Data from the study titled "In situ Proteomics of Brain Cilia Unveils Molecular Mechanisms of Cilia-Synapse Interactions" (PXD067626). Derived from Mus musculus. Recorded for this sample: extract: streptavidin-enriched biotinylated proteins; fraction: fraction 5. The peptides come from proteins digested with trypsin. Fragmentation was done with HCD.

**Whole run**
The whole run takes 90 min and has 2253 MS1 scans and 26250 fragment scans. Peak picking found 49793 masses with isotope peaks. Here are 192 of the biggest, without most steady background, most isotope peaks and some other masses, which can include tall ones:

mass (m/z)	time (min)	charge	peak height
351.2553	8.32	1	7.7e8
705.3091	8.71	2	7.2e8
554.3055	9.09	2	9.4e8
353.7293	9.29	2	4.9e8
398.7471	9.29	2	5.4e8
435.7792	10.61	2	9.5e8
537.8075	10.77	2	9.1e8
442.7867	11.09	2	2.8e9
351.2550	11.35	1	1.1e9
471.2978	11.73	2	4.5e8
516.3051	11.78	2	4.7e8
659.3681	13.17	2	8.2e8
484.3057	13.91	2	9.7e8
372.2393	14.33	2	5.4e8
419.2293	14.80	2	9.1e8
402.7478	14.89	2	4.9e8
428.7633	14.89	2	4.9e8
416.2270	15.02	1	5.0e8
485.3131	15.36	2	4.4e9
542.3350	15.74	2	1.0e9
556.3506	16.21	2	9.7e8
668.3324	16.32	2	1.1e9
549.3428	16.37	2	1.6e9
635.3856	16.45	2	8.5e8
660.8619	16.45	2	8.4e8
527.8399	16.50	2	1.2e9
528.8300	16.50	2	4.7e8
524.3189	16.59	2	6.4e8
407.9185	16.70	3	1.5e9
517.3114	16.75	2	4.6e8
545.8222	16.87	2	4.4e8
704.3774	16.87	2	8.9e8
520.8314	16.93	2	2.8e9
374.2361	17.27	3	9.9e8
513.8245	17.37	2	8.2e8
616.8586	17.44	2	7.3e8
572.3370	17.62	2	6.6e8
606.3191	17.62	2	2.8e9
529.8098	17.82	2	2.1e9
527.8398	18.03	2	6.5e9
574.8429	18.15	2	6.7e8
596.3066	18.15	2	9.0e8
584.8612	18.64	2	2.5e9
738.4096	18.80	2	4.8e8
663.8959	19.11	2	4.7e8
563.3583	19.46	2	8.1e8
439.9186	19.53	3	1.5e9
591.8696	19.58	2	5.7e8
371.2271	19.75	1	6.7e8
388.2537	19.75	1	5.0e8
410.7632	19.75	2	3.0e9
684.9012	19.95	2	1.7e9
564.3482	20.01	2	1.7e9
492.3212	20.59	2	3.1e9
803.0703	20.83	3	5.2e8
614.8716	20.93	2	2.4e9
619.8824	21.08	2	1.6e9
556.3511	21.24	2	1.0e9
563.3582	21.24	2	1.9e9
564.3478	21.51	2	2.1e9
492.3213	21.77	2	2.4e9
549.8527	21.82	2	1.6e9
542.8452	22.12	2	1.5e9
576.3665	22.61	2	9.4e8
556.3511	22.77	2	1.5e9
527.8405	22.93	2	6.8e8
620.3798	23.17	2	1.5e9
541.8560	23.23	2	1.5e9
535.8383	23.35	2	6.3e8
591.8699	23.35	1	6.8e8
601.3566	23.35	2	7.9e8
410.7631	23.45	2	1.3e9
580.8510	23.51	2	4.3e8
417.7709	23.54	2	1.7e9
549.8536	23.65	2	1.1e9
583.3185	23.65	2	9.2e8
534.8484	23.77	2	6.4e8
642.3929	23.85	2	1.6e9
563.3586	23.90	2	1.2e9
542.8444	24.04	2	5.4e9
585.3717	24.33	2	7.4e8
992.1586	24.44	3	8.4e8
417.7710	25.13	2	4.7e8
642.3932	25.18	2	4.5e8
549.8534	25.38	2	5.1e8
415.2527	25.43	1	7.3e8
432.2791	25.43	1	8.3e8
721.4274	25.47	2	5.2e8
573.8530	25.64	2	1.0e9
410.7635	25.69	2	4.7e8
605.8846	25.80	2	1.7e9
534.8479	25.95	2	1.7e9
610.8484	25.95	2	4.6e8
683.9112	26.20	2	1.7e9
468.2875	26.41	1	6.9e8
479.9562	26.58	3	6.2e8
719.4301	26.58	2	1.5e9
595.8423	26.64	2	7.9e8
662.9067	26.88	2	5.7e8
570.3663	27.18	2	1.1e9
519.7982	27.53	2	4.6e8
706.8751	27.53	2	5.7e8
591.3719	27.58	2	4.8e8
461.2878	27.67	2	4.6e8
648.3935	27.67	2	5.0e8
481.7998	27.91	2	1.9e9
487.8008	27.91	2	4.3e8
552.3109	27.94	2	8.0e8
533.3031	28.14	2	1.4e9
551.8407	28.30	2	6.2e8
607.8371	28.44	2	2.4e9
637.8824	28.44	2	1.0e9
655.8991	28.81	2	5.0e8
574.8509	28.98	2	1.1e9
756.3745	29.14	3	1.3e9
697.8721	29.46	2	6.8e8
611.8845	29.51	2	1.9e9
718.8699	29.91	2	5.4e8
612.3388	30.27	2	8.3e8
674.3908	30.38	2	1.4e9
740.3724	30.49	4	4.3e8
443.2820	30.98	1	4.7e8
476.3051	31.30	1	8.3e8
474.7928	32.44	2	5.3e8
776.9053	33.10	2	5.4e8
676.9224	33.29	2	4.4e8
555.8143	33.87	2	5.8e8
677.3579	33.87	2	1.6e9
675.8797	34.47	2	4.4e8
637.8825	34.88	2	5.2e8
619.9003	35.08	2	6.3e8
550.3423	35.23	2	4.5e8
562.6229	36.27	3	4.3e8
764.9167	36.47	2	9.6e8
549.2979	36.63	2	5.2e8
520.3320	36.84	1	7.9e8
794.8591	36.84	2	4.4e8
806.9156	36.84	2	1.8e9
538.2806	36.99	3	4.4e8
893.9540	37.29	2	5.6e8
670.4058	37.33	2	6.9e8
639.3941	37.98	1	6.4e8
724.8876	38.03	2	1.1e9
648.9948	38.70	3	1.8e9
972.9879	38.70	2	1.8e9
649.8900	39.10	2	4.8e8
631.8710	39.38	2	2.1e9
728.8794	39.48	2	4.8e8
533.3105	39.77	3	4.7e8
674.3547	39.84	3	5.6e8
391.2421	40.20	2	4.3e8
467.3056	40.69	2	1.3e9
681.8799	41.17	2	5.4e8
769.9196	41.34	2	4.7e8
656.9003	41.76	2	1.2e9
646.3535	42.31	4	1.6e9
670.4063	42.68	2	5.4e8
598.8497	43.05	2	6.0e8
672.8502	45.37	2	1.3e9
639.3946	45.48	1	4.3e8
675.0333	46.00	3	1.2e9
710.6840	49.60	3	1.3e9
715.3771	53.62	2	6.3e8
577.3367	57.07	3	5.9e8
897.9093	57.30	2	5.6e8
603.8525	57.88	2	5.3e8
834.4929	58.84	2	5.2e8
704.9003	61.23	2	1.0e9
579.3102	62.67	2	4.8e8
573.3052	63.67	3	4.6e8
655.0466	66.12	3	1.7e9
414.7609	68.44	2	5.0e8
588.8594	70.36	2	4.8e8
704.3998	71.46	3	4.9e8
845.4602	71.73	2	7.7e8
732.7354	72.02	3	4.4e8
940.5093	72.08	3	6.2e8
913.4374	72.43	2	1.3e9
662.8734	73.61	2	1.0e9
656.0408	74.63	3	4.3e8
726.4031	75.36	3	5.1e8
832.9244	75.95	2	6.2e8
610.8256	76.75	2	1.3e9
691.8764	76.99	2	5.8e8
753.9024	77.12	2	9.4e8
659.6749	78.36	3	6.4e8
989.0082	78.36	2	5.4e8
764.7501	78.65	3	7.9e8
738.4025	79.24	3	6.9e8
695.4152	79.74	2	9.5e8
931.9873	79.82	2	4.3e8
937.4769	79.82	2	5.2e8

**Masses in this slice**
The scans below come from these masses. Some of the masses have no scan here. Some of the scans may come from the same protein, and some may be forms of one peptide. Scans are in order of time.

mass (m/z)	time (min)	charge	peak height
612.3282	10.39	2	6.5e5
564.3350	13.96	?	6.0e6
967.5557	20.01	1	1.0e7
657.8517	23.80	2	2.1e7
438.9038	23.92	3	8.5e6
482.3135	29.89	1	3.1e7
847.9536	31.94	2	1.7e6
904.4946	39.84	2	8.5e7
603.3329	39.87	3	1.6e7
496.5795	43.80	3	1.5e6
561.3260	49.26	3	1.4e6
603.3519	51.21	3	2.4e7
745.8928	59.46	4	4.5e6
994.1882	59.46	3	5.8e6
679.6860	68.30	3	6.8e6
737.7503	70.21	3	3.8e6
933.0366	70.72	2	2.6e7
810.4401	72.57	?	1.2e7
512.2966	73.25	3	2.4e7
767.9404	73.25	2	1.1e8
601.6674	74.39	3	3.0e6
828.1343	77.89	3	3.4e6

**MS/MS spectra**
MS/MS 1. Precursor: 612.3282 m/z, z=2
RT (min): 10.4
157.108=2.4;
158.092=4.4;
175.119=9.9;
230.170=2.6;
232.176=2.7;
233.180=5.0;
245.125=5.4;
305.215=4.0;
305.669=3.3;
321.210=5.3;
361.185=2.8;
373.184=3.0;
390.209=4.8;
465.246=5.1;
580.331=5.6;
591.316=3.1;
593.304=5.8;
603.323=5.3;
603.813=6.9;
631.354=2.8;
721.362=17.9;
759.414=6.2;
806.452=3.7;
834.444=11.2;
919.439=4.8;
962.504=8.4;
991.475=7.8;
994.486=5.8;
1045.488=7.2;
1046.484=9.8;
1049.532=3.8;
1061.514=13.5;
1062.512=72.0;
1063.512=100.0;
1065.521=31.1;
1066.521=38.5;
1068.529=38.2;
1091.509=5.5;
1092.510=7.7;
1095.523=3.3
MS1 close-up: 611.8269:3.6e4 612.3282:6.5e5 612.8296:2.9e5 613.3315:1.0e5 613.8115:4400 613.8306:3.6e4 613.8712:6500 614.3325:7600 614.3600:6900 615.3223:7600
Annotation:
- 175.119: y1
- 390.209: y3
- 631.354: y5
- 759.414: y6
- 465.246: b1
- 593.304: b2
- 721.362: b3
- 834.444: b4
- 962.504: b5
- 1049.532: b6
- 157.108: y1-H2O
- 158.092: y1-NH3
- 245.125: y2-NH3
- 373.184: y3-NH3
- 806.452: a4
- 603.323: prec-H2O++
- 603.813: prec-NH3++
- 305.215: intact tag
Peptide: [TMTpro]-C[Carbamidomethyl]QQLQSR, almost certain, 99%
From: SLIT-ROBO Rho GTPase-activating protein 2 (Srgap2, Q91Z67)

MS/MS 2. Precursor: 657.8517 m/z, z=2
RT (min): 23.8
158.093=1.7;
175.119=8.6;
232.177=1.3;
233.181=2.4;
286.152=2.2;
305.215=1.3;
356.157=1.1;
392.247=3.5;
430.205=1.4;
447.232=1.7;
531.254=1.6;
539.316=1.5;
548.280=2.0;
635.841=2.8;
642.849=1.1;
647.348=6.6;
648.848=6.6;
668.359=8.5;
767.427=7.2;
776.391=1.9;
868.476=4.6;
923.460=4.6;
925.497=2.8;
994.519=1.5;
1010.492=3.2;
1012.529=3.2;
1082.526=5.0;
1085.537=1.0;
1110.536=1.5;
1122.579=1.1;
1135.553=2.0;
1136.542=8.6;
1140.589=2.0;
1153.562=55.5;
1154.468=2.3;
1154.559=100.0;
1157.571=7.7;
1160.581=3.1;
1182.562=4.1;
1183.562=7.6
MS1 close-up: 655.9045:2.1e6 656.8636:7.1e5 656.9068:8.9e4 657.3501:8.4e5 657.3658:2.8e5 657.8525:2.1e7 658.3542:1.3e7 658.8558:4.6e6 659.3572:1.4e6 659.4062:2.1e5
Annotation:
- 175.119: y1
- 447.232: y4
- 548.280: y5
- 647.348: y6
- 776.391: y7
- 923.460: y8
- 392.247: b1
- 539.316: b2
- 668.359: b3
- 767.427: b4
- 868.476: b5
- 925.497: b6
- 1012.529: b7
- 1140.589: b8
- 158.093: y1-NH3
- 286.152: y2-NH3
- 430.205: y4-NH3
- 531.254: y5-NH3
- 994.519: b7-H2O
- 1122.579: b8-H2O
- 648.848: prec-H2O++
- 305.215: intact tag
Peptide: [TMTpro]-SFEVTGSQR, almost certain, 99%
From: Ryanodine receptor 2, cardiac (Ryr2, A0A1Y7VJP1)

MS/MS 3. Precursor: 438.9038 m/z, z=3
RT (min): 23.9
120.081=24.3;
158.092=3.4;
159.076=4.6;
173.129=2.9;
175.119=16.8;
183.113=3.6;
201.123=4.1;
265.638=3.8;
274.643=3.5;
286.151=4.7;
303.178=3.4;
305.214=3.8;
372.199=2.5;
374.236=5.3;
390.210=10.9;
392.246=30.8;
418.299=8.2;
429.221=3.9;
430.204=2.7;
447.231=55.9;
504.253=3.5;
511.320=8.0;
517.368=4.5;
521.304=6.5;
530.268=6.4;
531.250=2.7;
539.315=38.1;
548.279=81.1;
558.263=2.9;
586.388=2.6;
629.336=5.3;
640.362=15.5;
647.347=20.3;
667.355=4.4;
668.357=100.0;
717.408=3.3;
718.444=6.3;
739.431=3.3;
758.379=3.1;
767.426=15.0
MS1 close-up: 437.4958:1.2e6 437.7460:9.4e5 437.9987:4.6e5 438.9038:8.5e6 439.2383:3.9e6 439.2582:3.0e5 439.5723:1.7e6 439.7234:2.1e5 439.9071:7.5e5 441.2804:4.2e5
The same neutral mass as scan 2, in a different charge state and at about the same time. Recurring here: that scan's b1, b2, b3, b4, y1, y4, y5 and y6.
Annotation:
- 175.119: y1
- 303.178: y2
- 390.210: y3
- 447.231: y4
- 548.279: y5
- 274.643: y5++
- 647.347: y6
- 392.246: b1
- 539.315: b2
- 668.357: b3
- 767.426: b4
- 158.092: y1-NH3
- 286.151: y2-NH3
- 372.199: y3-H2O
- 429.221: y4-H2O
- 430.204: y4-NH3
- 530.268: y5-H2O
- 531.250: y5-NH3
- 265.638: y5-H2O++
- 629.336: y6-H2O
- 758.379: y7-H2O
- 521.304: b2-H2O
- 511.320: a2
- 640.362: a3
- 739.431: a4
- 159.076: int TG
- 173.129: int VT-CO
- 183.113: int VT-H2O
- 201.123: int VT
- 120.081: imm(F)
- 305.214: intact tag
Peptide: [TMTpro]-SFEVTGSQR, almost certain, 99%
From: Ryanodine receptor 2, cardiac (Ryr2, A0A1Y7VJP1)

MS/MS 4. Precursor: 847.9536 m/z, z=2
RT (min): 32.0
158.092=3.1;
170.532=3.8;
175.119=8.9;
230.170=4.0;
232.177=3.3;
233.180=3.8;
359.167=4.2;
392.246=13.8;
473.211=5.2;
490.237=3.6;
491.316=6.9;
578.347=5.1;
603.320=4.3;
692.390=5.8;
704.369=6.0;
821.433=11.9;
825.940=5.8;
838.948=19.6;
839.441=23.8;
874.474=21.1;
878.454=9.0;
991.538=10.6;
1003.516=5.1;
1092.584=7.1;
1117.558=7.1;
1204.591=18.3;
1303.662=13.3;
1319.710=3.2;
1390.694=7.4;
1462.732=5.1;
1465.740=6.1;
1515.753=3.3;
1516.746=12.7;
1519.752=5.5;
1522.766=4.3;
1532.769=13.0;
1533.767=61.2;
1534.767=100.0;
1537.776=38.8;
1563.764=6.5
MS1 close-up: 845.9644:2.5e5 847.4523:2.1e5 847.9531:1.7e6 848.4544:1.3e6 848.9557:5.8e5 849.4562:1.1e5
Annotation:
- 175.119: y1
- 490.237: y4
- 603.320: y5
- 704.369: y6
- 874.474: y8
- 1003.516: y9
- 1117.558: y10
- 1204.591: y11
- 1303.662: y12
- 392.246: b1
- 491.316: b2
- 578.347: b3
- 692.390: b4
- 821.433: b5
- 878.454: b6
- 991.538: b7
- 1092.584: b8
- 1319.710: b10
- 158.092: y1-NH3
- 359.167: y3-NH3
- 473.211: y4-NH3
- 838.948: prec-H2O++
- 839.441: prec-NH3++
Peptide: [TMTpro]-SVSNEGLTLNNSR, almost certain, 99%
From: Calmodulin-regulated spectrin-associated protein 2 (Camsap2, Q8C1B1)

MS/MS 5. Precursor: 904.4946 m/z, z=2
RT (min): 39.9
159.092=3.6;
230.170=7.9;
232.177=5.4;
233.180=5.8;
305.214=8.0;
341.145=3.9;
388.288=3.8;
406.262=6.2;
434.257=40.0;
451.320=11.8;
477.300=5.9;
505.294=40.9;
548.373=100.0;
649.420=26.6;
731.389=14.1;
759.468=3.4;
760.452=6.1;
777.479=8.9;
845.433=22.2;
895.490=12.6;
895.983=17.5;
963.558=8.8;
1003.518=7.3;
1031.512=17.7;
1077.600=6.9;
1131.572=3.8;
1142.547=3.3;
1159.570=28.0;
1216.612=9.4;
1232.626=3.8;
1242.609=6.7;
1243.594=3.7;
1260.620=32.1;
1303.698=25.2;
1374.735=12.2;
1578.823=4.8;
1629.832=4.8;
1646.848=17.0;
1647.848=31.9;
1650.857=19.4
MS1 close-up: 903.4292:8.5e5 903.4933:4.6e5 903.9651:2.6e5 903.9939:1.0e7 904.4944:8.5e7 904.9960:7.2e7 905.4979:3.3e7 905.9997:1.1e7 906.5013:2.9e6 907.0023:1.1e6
Annotation:
- 451.320: y1
- 548.373: y2
- 649.420: y3
- 777.479: y4
- 963.558: y5
- 1077.600: y6
- 1303.698: y8
- 1374.735: y9
- 434.257: b1
- 505.294: b2
- 731.389: b4
- 845.433: b5
- 1031.512: b6
- 1159.570: b7
- 1260.620: b8
- 759.468: y4-H2O
- 760.452: y4-NH3
- 1142.547: b7-NH3
- 1242.609: b8-H2O
- 1243.594: b8-NH3
- 406.262: a1
- 477.300: a2
- 1003.518: a6
- 1131.572: a7
- 1232.626: a8
- 895.490: prec-H2O++
- 895.983: prec-NH3++
- 341.145: int PEN
- 159.092: imm(W)
- 305.214: intact tag
Peptide: [TMTpro]-EAPENWQTPK[TMTpro], almost certain, 99%
From: Small ribosomal subunit protein mS38 (Aurkaip1, Q9DCJ7)

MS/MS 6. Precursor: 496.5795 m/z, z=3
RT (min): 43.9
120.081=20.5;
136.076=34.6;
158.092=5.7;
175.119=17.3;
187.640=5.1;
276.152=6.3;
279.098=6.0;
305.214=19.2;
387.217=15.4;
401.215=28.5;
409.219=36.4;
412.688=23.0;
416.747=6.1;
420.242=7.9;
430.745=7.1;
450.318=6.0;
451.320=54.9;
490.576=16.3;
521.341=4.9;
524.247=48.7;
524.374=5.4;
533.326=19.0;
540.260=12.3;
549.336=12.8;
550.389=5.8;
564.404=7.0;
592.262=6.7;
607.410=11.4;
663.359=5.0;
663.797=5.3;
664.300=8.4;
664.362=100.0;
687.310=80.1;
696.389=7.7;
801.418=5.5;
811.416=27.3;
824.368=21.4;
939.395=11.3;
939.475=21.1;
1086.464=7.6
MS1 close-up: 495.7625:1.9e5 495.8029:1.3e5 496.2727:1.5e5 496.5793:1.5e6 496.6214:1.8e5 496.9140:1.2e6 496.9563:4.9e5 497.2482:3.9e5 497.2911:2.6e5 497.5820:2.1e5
Annotation:
- 175.119: y1
- 409.219: y3
- 524.247: y4
- 687.310: y5
- 824.368: y6
- 412.688: y6++
- 939.395: y7
- 1086.464: y8
- 549.336: b2
- 664.362: b3
- 801.418: b4
- 401.215: b4++
- 540.260: b6++
- 158.092: y1-NH3
- 521.341: a2
- 490.576: prec-H2O+++
- 279.098: int YD
- 120.081: imm(F)
- 136.076: imm(Y)
- 305.214: intact tag
Peptide: [TMTpro]-PFDHYDFSR, almost certain, 99%
From: Calmodulin-regulated spectrin-associated protein 2 (Camsap2, Q8C1B1)

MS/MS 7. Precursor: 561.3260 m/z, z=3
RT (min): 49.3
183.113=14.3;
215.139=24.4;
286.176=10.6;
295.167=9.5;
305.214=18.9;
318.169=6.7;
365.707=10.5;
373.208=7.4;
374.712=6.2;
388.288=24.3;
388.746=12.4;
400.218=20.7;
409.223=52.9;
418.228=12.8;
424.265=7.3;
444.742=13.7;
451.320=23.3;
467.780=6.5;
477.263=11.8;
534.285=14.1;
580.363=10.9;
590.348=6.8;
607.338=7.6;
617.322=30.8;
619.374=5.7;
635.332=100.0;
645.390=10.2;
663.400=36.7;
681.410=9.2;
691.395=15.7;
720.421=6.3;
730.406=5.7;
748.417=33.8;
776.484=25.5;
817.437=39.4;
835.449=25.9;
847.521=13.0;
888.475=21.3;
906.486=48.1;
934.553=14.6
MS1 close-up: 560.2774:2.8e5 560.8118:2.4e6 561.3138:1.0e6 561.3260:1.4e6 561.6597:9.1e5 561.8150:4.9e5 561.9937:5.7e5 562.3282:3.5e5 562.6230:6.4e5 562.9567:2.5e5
Annotation:
- 451.320: y1
- 580.363: y2
- 663.400: y3
- 776.484: y4
- 388.746: y4++
- 847.521: y5
- 424.265: y5++
- 934.553: y6
- 467.780: y6++
- 477.263: b2
- 534.285: b3
- 635.332: b4
- 748.417: b5
- 835.449: b6
- 906.486: b7
- 645.390: y3-H2O
- 617.322: b4-H2O
- 730.406: b5-H2O
- 817.437: b6-H2O
- 888.475: b7-H2O
- 607.338: a4
- 720.421: a5
- 215.139: int TI
- 373.208: int TISA
- 305.214: intact tag
Peptide: [TMTpro]-GDGTISAIT[Dehydrated]EK[TMTpro], highly likely, 90%
From: Sodium- and chloride-dependent GABA transporter 3 (Slc6a11, P31650)

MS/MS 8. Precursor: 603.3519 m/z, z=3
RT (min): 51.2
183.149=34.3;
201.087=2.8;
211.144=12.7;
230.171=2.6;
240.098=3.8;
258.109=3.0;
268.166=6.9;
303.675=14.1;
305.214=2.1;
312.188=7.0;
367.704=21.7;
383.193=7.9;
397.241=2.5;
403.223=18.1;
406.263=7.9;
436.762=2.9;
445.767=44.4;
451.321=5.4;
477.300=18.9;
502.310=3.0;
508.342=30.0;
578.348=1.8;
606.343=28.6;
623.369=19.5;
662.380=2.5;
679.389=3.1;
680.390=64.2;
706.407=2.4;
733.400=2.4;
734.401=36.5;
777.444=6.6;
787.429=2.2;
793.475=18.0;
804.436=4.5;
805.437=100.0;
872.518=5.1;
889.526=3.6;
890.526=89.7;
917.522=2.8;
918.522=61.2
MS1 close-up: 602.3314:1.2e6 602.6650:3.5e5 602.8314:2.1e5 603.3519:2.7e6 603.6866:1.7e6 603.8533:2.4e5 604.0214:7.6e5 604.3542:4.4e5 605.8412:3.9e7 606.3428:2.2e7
Annotation:
- 451.321: y1
- 508.342: y2
- 623.369: y3
- 312.188: y3++
- 680.390: y4
- 793.475: y5
- 397.241: y5++
- 890.526: y6
- 445.767: y6++
- 502.310: y7++
- 406.263: b1
- 477.300: b2
- 606.343: b3
- 734.401: b4
- 805.437: b5
- 918.522: b6
- 303.675: y3-NH3++
- 662.380: y4-H2O
- 787.429: b5-H2O
- 578.348: a3
- 706.407: a4
- 777.444: a5
- 183.149: int LP-CO
- 201.087: int AE
- 211.144: int LP
- 240.098: int EQ-H2O
- 258.109: int EQ
- 268.166: int PLG
- 383.193: int PLGN[Deamidated]
- 305.214: intact tag
Peptide: [TMTpro]-TAEQALPLGN[Deamidated]GK[TMTpro], almost certain, 99%
From: Sodium- and chloride-dependent GABA transporter 3 (Slc6a11, P31650)

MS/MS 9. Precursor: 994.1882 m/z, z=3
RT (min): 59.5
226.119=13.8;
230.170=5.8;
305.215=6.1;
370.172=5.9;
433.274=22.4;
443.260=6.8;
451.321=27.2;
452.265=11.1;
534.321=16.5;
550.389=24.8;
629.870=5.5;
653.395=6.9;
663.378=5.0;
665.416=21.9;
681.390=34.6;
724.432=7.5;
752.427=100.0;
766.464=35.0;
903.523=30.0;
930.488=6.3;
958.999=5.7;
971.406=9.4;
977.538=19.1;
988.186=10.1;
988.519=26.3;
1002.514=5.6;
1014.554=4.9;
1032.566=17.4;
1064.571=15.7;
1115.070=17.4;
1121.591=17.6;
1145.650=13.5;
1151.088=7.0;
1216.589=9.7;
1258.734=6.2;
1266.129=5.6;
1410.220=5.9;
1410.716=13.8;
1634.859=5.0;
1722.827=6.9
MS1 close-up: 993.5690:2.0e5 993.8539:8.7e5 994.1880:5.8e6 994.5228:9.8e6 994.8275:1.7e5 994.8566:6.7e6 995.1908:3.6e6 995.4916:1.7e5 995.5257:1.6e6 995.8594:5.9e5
Annotation:
- 451.321: y1
- 550.389: y2
- 665.416: y3
- 766.464: y4
- 903.523: y5
- 452.265: y5++
- 1032.566: y6
- 1145.650: y7
- 1258.734: y8
- 629.870: y8++
- 1634.859: y12
- 930.488: y14++
- 958.999: y15++
- 1002.514: y16++
- 1115.070: y18++
- 433.274: b1
- 534.321: b2
- 681.390: b3
- 752.427: b4
- 977.538: b6
- 1064.571: b7
- 1121.591: b8
- 1722.827: b14
- 443.260: y5-H2O++
- 1014.554: y6-H2O
- 1266.129: y21-NH3++
- 663.378: b3-H2O
- 653.395: a3
- 724.432: a4
- 988.186: prec-H2O+++
- 988.519: prec-NH3+++
- 226.119: int PQ
- 370.172: int PQSG
- 305.215: intact tag
Peptide: [TMTpro]-QTFAPQSGPQSSSDILEHTDVK[TMTpro], almost certain, 99%
From: Reticulon-3 (Rtn3, Q9ES97)

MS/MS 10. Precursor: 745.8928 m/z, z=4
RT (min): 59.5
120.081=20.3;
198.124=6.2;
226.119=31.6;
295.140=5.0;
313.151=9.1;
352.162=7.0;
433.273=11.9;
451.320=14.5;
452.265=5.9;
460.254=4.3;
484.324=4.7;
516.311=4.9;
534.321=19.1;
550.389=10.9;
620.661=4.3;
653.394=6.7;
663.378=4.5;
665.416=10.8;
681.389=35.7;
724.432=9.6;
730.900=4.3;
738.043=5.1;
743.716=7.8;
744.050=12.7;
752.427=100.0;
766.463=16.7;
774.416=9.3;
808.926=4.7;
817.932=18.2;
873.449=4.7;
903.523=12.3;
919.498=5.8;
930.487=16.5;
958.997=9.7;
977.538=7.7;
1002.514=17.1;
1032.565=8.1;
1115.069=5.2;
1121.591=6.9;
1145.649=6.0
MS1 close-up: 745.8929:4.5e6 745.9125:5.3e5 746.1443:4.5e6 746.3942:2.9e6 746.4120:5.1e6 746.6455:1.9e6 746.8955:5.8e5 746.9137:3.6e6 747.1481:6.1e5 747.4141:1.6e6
Same neutral mass as scan 9, at another charge and at about the same time. Shared peaks include that scan's y5, y5++, y6, y7, y14++, y15++, y16++ and y18++.
Annotation:
- 451.320: y1
- 550.389: y2
- 665.416: y3
- 766.463: y4
- 903.523: y5
- 452.265: y5++
- 1032.565: y6
- 1145.649: y7
- 730.900: y10++
- 774.416: y11++
- 817.932: y12++
- 930.487: y14++
- 620.661: y14+++
- 958.997: y15++
- 1002.514: y16++
- 1115.069: y18++
- 743.716: y18+++
- 433.273: b1
- 534.321: b2
- 681.389: b3
- 752.427: b4
- 977.538: b6
- 1121.591: b8
- 808.926: y12-H2O++
- 873.449: y13-NH3++
- 516.311: b2-H2O
- 663.378: b3-H2O
- 653.394: a3
- 724.432: a4
- 198.124: int PQ-CO
- 226.119: int PQ
- 295.140: int PQS-H2O
- 313.151: int PQS
- 120.081: imm(F)
- 744.050: y18+++ iso1
Peptide: [TMTpro]-QTFAPQSGPQSSSDILEHTDVK[TMTpro], almost certain, 99%
From: Reticulon-3 (Rtn3, Q9ES97)

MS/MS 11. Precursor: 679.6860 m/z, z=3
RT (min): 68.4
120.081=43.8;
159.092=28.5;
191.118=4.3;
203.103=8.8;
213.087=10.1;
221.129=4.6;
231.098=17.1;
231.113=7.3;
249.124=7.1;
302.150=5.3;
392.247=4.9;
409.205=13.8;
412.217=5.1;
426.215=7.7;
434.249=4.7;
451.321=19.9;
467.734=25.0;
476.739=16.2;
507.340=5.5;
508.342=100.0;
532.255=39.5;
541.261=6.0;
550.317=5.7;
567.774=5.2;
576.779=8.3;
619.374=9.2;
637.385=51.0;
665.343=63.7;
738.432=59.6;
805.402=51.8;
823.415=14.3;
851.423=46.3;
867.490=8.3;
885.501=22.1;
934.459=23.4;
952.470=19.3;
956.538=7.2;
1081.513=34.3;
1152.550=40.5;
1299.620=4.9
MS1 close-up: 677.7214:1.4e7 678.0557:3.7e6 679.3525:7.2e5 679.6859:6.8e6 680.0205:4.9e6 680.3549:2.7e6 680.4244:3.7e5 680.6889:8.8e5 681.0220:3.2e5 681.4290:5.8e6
Annotation:
- 451.321: y1
- 508.342: y2
- 637.385: y3
- 738.432: y4
- 885.501: y5
- 956.538: y6
- 392.247: b1
- 550.317: b3
- 665.343: b4
- 851.423: b5
- 952.470: b6
- 1081.513: b7
- 1152.550: b8
- 1299.620: b9
- 619.374: y3-H2O
- 867.490: y5-H2O
- 434.249: y5-H2O++
- 934.459: b6-H2O
- 203.103: int TE-CO
- 213.087: int TE-H2O
- 221.129: int FT-CO
- 231.098: int TE
- 231.113: int FT-H2O
- 249.124: int FT
- 120.081: imm(F)
- 159.092: imm(W)
Peptide: [TMTpro]-STGDWTEAFTEGK[TMTpro], almost certain, 99%
From: Reticulon-3 (Rtn3, Q9ES97)

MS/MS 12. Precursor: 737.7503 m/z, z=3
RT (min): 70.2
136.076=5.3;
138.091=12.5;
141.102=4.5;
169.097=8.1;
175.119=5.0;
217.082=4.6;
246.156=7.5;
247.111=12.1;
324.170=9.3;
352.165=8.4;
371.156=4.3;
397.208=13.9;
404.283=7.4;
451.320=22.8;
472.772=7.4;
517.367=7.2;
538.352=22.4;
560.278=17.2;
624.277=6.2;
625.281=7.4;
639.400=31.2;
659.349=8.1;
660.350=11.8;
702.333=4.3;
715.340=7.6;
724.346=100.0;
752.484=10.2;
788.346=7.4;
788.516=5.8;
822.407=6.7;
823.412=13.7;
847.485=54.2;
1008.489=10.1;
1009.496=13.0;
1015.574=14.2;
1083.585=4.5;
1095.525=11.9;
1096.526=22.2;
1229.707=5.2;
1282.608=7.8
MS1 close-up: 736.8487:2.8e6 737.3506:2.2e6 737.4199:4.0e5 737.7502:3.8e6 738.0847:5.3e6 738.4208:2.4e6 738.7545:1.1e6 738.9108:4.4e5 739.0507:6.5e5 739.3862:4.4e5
Annotation:
- 451.320: y1
- 538.352: y2
- 639.400: y3
- 752.484: y4
- 1083.585: y7
- 404.283: b1
- 517.367: b2
- 847.485: b5
- 1015.574: b7
- 397.208: int DPAL
Peptide: [TMTpro]-VLNTDPALDSELTSK[TMTpro], almost certain, 99%
From: Dipeptidyl peptidase 3 (Dpp3, Q99KK7)

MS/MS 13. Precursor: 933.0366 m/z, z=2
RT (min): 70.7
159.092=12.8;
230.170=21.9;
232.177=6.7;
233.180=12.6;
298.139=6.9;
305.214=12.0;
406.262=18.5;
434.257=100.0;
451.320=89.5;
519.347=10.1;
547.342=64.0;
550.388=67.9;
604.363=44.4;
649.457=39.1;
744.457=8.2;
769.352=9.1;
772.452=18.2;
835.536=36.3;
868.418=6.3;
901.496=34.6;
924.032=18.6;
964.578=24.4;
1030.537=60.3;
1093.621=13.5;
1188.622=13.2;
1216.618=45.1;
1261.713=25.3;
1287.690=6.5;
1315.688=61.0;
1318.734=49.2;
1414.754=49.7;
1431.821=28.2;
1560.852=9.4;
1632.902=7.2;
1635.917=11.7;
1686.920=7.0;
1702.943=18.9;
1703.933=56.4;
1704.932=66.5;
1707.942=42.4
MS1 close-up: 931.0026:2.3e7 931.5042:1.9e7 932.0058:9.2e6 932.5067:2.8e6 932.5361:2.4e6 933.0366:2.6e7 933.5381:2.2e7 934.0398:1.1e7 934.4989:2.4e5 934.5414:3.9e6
Annotation:
- 451.320: y1
- 550.388: y2
- 649.457: y3
- 835.536: y4
- 964.578: y5
- 1093.621: y6
- 1261.713: y8
- 1318.734: y9
- 1431.821: y10
- 434.257: b1
- 547.342: b2
- 604.363: b3
- 772.452: b5
- 901.496: b6
- 1030.537: b7
- 1216.618: b8
- 1315.688: b9
- 1414.754: b10
- 406.262: a1
- 519.347: a2
- 744.457: a5
- 1188.622: a8
- 1287.690: a9
- 924.032: prec-H2O++
- 298.139: int PAE
- 159.092: imm(W)
- 305.214: intact tag
Peptide: [TMTpro]-EIGPAEEWVVK[TMTpro], almost certain, 99%
From: Reticulon-3 (Rtn3, Q9ES97)

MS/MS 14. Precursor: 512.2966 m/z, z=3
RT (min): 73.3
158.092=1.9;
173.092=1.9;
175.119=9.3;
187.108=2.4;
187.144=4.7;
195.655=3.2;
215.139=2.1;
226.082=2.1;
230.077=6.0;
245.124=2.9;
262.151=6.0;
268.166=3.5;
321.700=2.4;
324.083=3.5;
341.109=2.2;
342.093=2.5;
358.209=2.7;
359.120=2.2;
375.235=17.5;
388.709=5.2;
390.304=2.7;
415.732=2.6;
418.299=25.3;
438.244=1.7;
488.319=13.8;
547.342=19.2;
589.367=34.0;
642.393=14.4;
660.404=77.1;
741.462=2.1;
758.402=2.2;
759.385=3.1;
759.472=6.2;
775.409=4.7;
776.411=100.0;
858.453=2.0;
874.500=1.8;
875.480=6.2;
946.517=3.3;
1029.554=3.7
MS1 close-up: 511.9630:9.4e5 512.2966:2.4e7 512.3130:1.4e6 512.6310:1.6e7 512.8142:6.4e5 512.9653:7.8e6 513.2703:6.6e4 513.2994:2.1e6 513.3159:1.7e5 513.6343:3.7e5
Annotation:
- 175.119: y1
- 262.151: y2
- 375.235: y3
- 488.319: y4
- 589.367: y5
- 660.404: y6
- 759.472: y7
- 874.500: y8
- 418.299: b1
- 547.342: b2
- 776.411: b4
- 875.480: b5
- 946.517: b6
- 158.092: y1-NH3
- 245.124: y2-NH3
- 358.209: y3-NH3
- 642.393: y6-H2O
- 321.700: y6-H2O++
- 741.462: y7-H2O
- 758.402: b4-H2O
- 759.385: b4-NH3
- 858.453: b5-NH3
- 1029.554: b7-H2O
- 390.304: a1
- 173.092: int AT
- 187.144: int TI-CO
- 215.139: int TI
- 230.077: int ND
- 341.109: int END-H2O
- 359.120: int END
Peptide: [TMTpro]-IENDVATILSR, almost certain, 99%
From: Actin-binding protein WASF1 (Wasf1, Q8R5H6)

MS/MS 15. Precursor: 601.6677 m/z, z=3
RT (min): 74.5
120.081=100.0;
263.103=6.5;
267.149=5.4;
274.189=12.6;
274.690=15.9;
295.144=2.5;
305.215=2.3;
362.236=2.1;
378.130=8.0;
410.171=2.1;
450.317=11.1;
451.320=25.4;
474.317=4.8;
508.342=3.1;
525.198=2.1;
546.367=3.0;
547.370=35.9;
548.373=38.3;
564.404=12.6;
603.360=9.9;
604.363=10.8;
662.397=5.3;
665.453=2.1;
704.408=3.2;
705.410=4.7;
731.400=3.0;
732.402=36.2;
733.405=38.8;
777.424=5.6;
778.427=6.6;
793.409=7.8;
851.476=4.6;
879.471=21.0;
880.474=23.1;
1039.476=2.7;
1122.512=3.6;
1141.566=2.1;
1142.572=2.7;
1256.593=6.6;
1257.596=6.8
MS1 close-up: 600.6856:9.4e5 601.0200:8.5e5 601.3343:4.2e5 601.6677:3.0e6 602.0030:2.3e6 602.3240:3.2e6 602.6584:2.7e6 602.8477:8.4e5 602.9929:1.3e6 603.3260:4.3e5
Annotation:
- 451.320: y1
- 564.404: y2
- 793.409: b4
- 1039.476: b6
- 547.370: y2-NH3
- 274.189: y2-NH3++
- 1122.512: b7-H2O
- 305.215: intact tag
Peptide: [TMTpro]-LMEDMDTVIK[TMTpro], more likely than not, 75%
From: Calmodulin-regulated spectrin-associated protein 2 (Camsap2, Q8C1B1), if the peptide is right

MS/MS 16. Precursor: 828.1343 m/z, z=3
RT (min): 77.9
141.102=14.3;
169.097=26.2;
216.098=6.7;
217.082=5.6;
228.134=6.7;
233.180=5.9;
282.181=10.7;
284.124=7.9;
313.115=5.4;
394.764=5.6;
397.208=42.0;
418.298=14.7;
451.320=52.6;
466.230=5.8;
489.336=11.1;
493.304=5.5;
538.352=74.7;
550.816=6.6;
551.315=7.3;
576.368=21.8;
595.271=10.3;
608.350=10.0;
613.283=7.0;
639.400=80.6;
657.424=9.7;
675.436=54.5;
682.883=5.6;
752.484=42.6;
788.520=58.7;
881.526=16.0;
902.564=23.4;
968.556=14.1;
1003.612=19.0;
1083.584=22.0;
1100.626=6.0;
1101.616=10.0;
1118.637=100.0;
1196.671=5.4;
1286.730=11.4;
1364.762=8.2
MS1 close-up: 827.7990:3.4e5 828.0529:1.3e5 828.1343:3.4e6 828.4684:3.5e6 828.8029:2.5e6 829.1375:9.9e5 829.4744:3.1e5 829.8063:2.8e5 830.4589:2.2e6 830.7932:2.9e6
Against scan 12, this peptide measures about 271.15 Da heavier. Recurring here: that scan's y1, y2, y3, y4 and y7. Shifted by that mass: that scan's b1 to 675.436 (b4 here), b2 to 788.520 (b5 here), b5 to 1118.637 (b8 here), b7 to 1286.730 (b10 here).
Annotation:
- 451.320: y1
- 538.352: y2
- 639.400: y3
- 752.484: y4
- 881.526: y5
- 968.556: y6
- 1083.584: y7
- 1196.671: y8
- 1364.762: y10
- 682.883: y10++
- 418.298: b1
- 489.336: b2
- 576.368: b3
- 675.436: b4
- 788.520: b5
- 902.564: b6
- 1003.612: b7
- 1118.637: b8
- 1286.730: b10
- 657.424: b4-H2O
- 1100.626: b8-H2O
- 1101.616: b8-NH3
- 141.102: int PA-CO
- 169.097: int PA
- 216.098: int NT
- 217.082: int TD
- 228.134: int LN
- 282.181: int PAL
- 284.124: int DPA
- 397.208: int DPAL
- 613.283: int PALDSE
Peptide: [TMTpro]-LASVLNTDPALDSELTSK[TMTpro], almost certain, 99%
From: Dipeptidyl peptidase 3 (Dpp3, Q99KK7)

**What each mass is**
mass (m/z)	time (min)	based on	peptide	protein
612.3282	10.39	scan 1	[TMTpro]-C[Carbamidomethyl]QQLQSR	Srgap2
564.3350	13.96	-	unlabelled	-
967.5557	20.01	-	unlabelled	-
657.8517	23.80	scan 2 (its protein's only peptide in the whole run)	[TMTpro]-SFEVTGSQR	Ryr2 (rests on one peptide)
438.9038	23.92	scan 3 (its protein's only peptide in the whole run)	[TMTpro]-SFEVTGSQR	Ryr2 (rests on one peptide)
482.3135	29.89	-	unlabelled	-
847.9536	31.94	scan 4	[TMTpro]-SVSNEGLTLNNSR	Camsap2
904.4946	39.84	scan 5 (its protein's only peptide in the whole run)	[TMTpro]-EAPENWQTPK[TMTpro]	Aurkaip1 (rests on one peptide)
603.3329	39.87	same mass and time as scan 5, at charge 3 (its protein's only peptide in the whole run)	[TMTpro]-EAPENWQTPK[TMTpro]	Aurkaip1 (rests on one peptide)
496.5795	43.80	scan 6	[TMTpro]-PFDHYDFSR	Camsap2
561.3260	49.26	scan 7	[TMTpro]-GDGTISAIT[Dehydrated]EK[TMTpro]	Slc6a11
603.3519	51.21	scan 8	[TMTpro]-TAEQALPLGN[Deamidated]GK[TMTpro]	Slc6a11
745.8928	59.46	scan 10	[TMTpro]-QTFAPQSGPQSSSDILEHTDVK[TMTpro]	Rtn3
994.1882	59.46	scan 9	[TMTpro]-QTFAPQSGPQSSSDILEHTDVK[TMTpro]	Rtn3
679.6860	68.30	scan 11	[TMTpro]-STGDWTEAFTEGK[TMTpro]	Rtn3
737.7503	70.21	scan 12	[TMTpro]-VLNTDPALDSELTSK[TMTpro]	Dpp3
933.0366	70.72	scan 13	[TMTpro]-EIGPAEEWVVK[TMTpro]	Rtn3
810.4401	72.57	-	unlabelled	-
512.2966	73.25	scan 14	[TMTpro]-IENDVATILSR	Wasf1
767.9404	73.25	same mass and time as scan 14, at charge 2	[TMTpro]-IENDVATILSR	Wasf1
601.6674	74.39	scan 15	[TMTpro]-LMEDMDTVIK[TMTpro] (uncertain)	Camsap2, if the peptide is right
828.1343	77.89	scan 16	[TMTpro]-LASVLNTDPALDSELTSK[TMTpro]	Dpp3

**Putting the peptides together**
- Scans 4 and 6: 2 peptides of Calmodulin-regulated spectrin-associated protein 2 (Camsap2, Q8C1B1). These scans cover residues 21-29 and 437-449 of its 1461 residues. Scan 15 may belong here too.
- Scans 7 and 8: 2 peptides of Sodium- and chloride-dependent GABA transporter 3 (Slc6a11, P31650). These scans cover residues 2-13 and 613-623 of its 627 residues.
- Scans 9, 10, 11 and 13: 3 peptides of Reticulon-3 (Rtn3, Q9ES97). These scans cover residues 172-182, 387-399 and 710-731 of its 964 residues.
- Scans 12 and 16: 2 peptides of Dipeptidyl peptidase 3 (Dpp3, Q99KK7). These scans cover residues 216-233 of its 738 residues.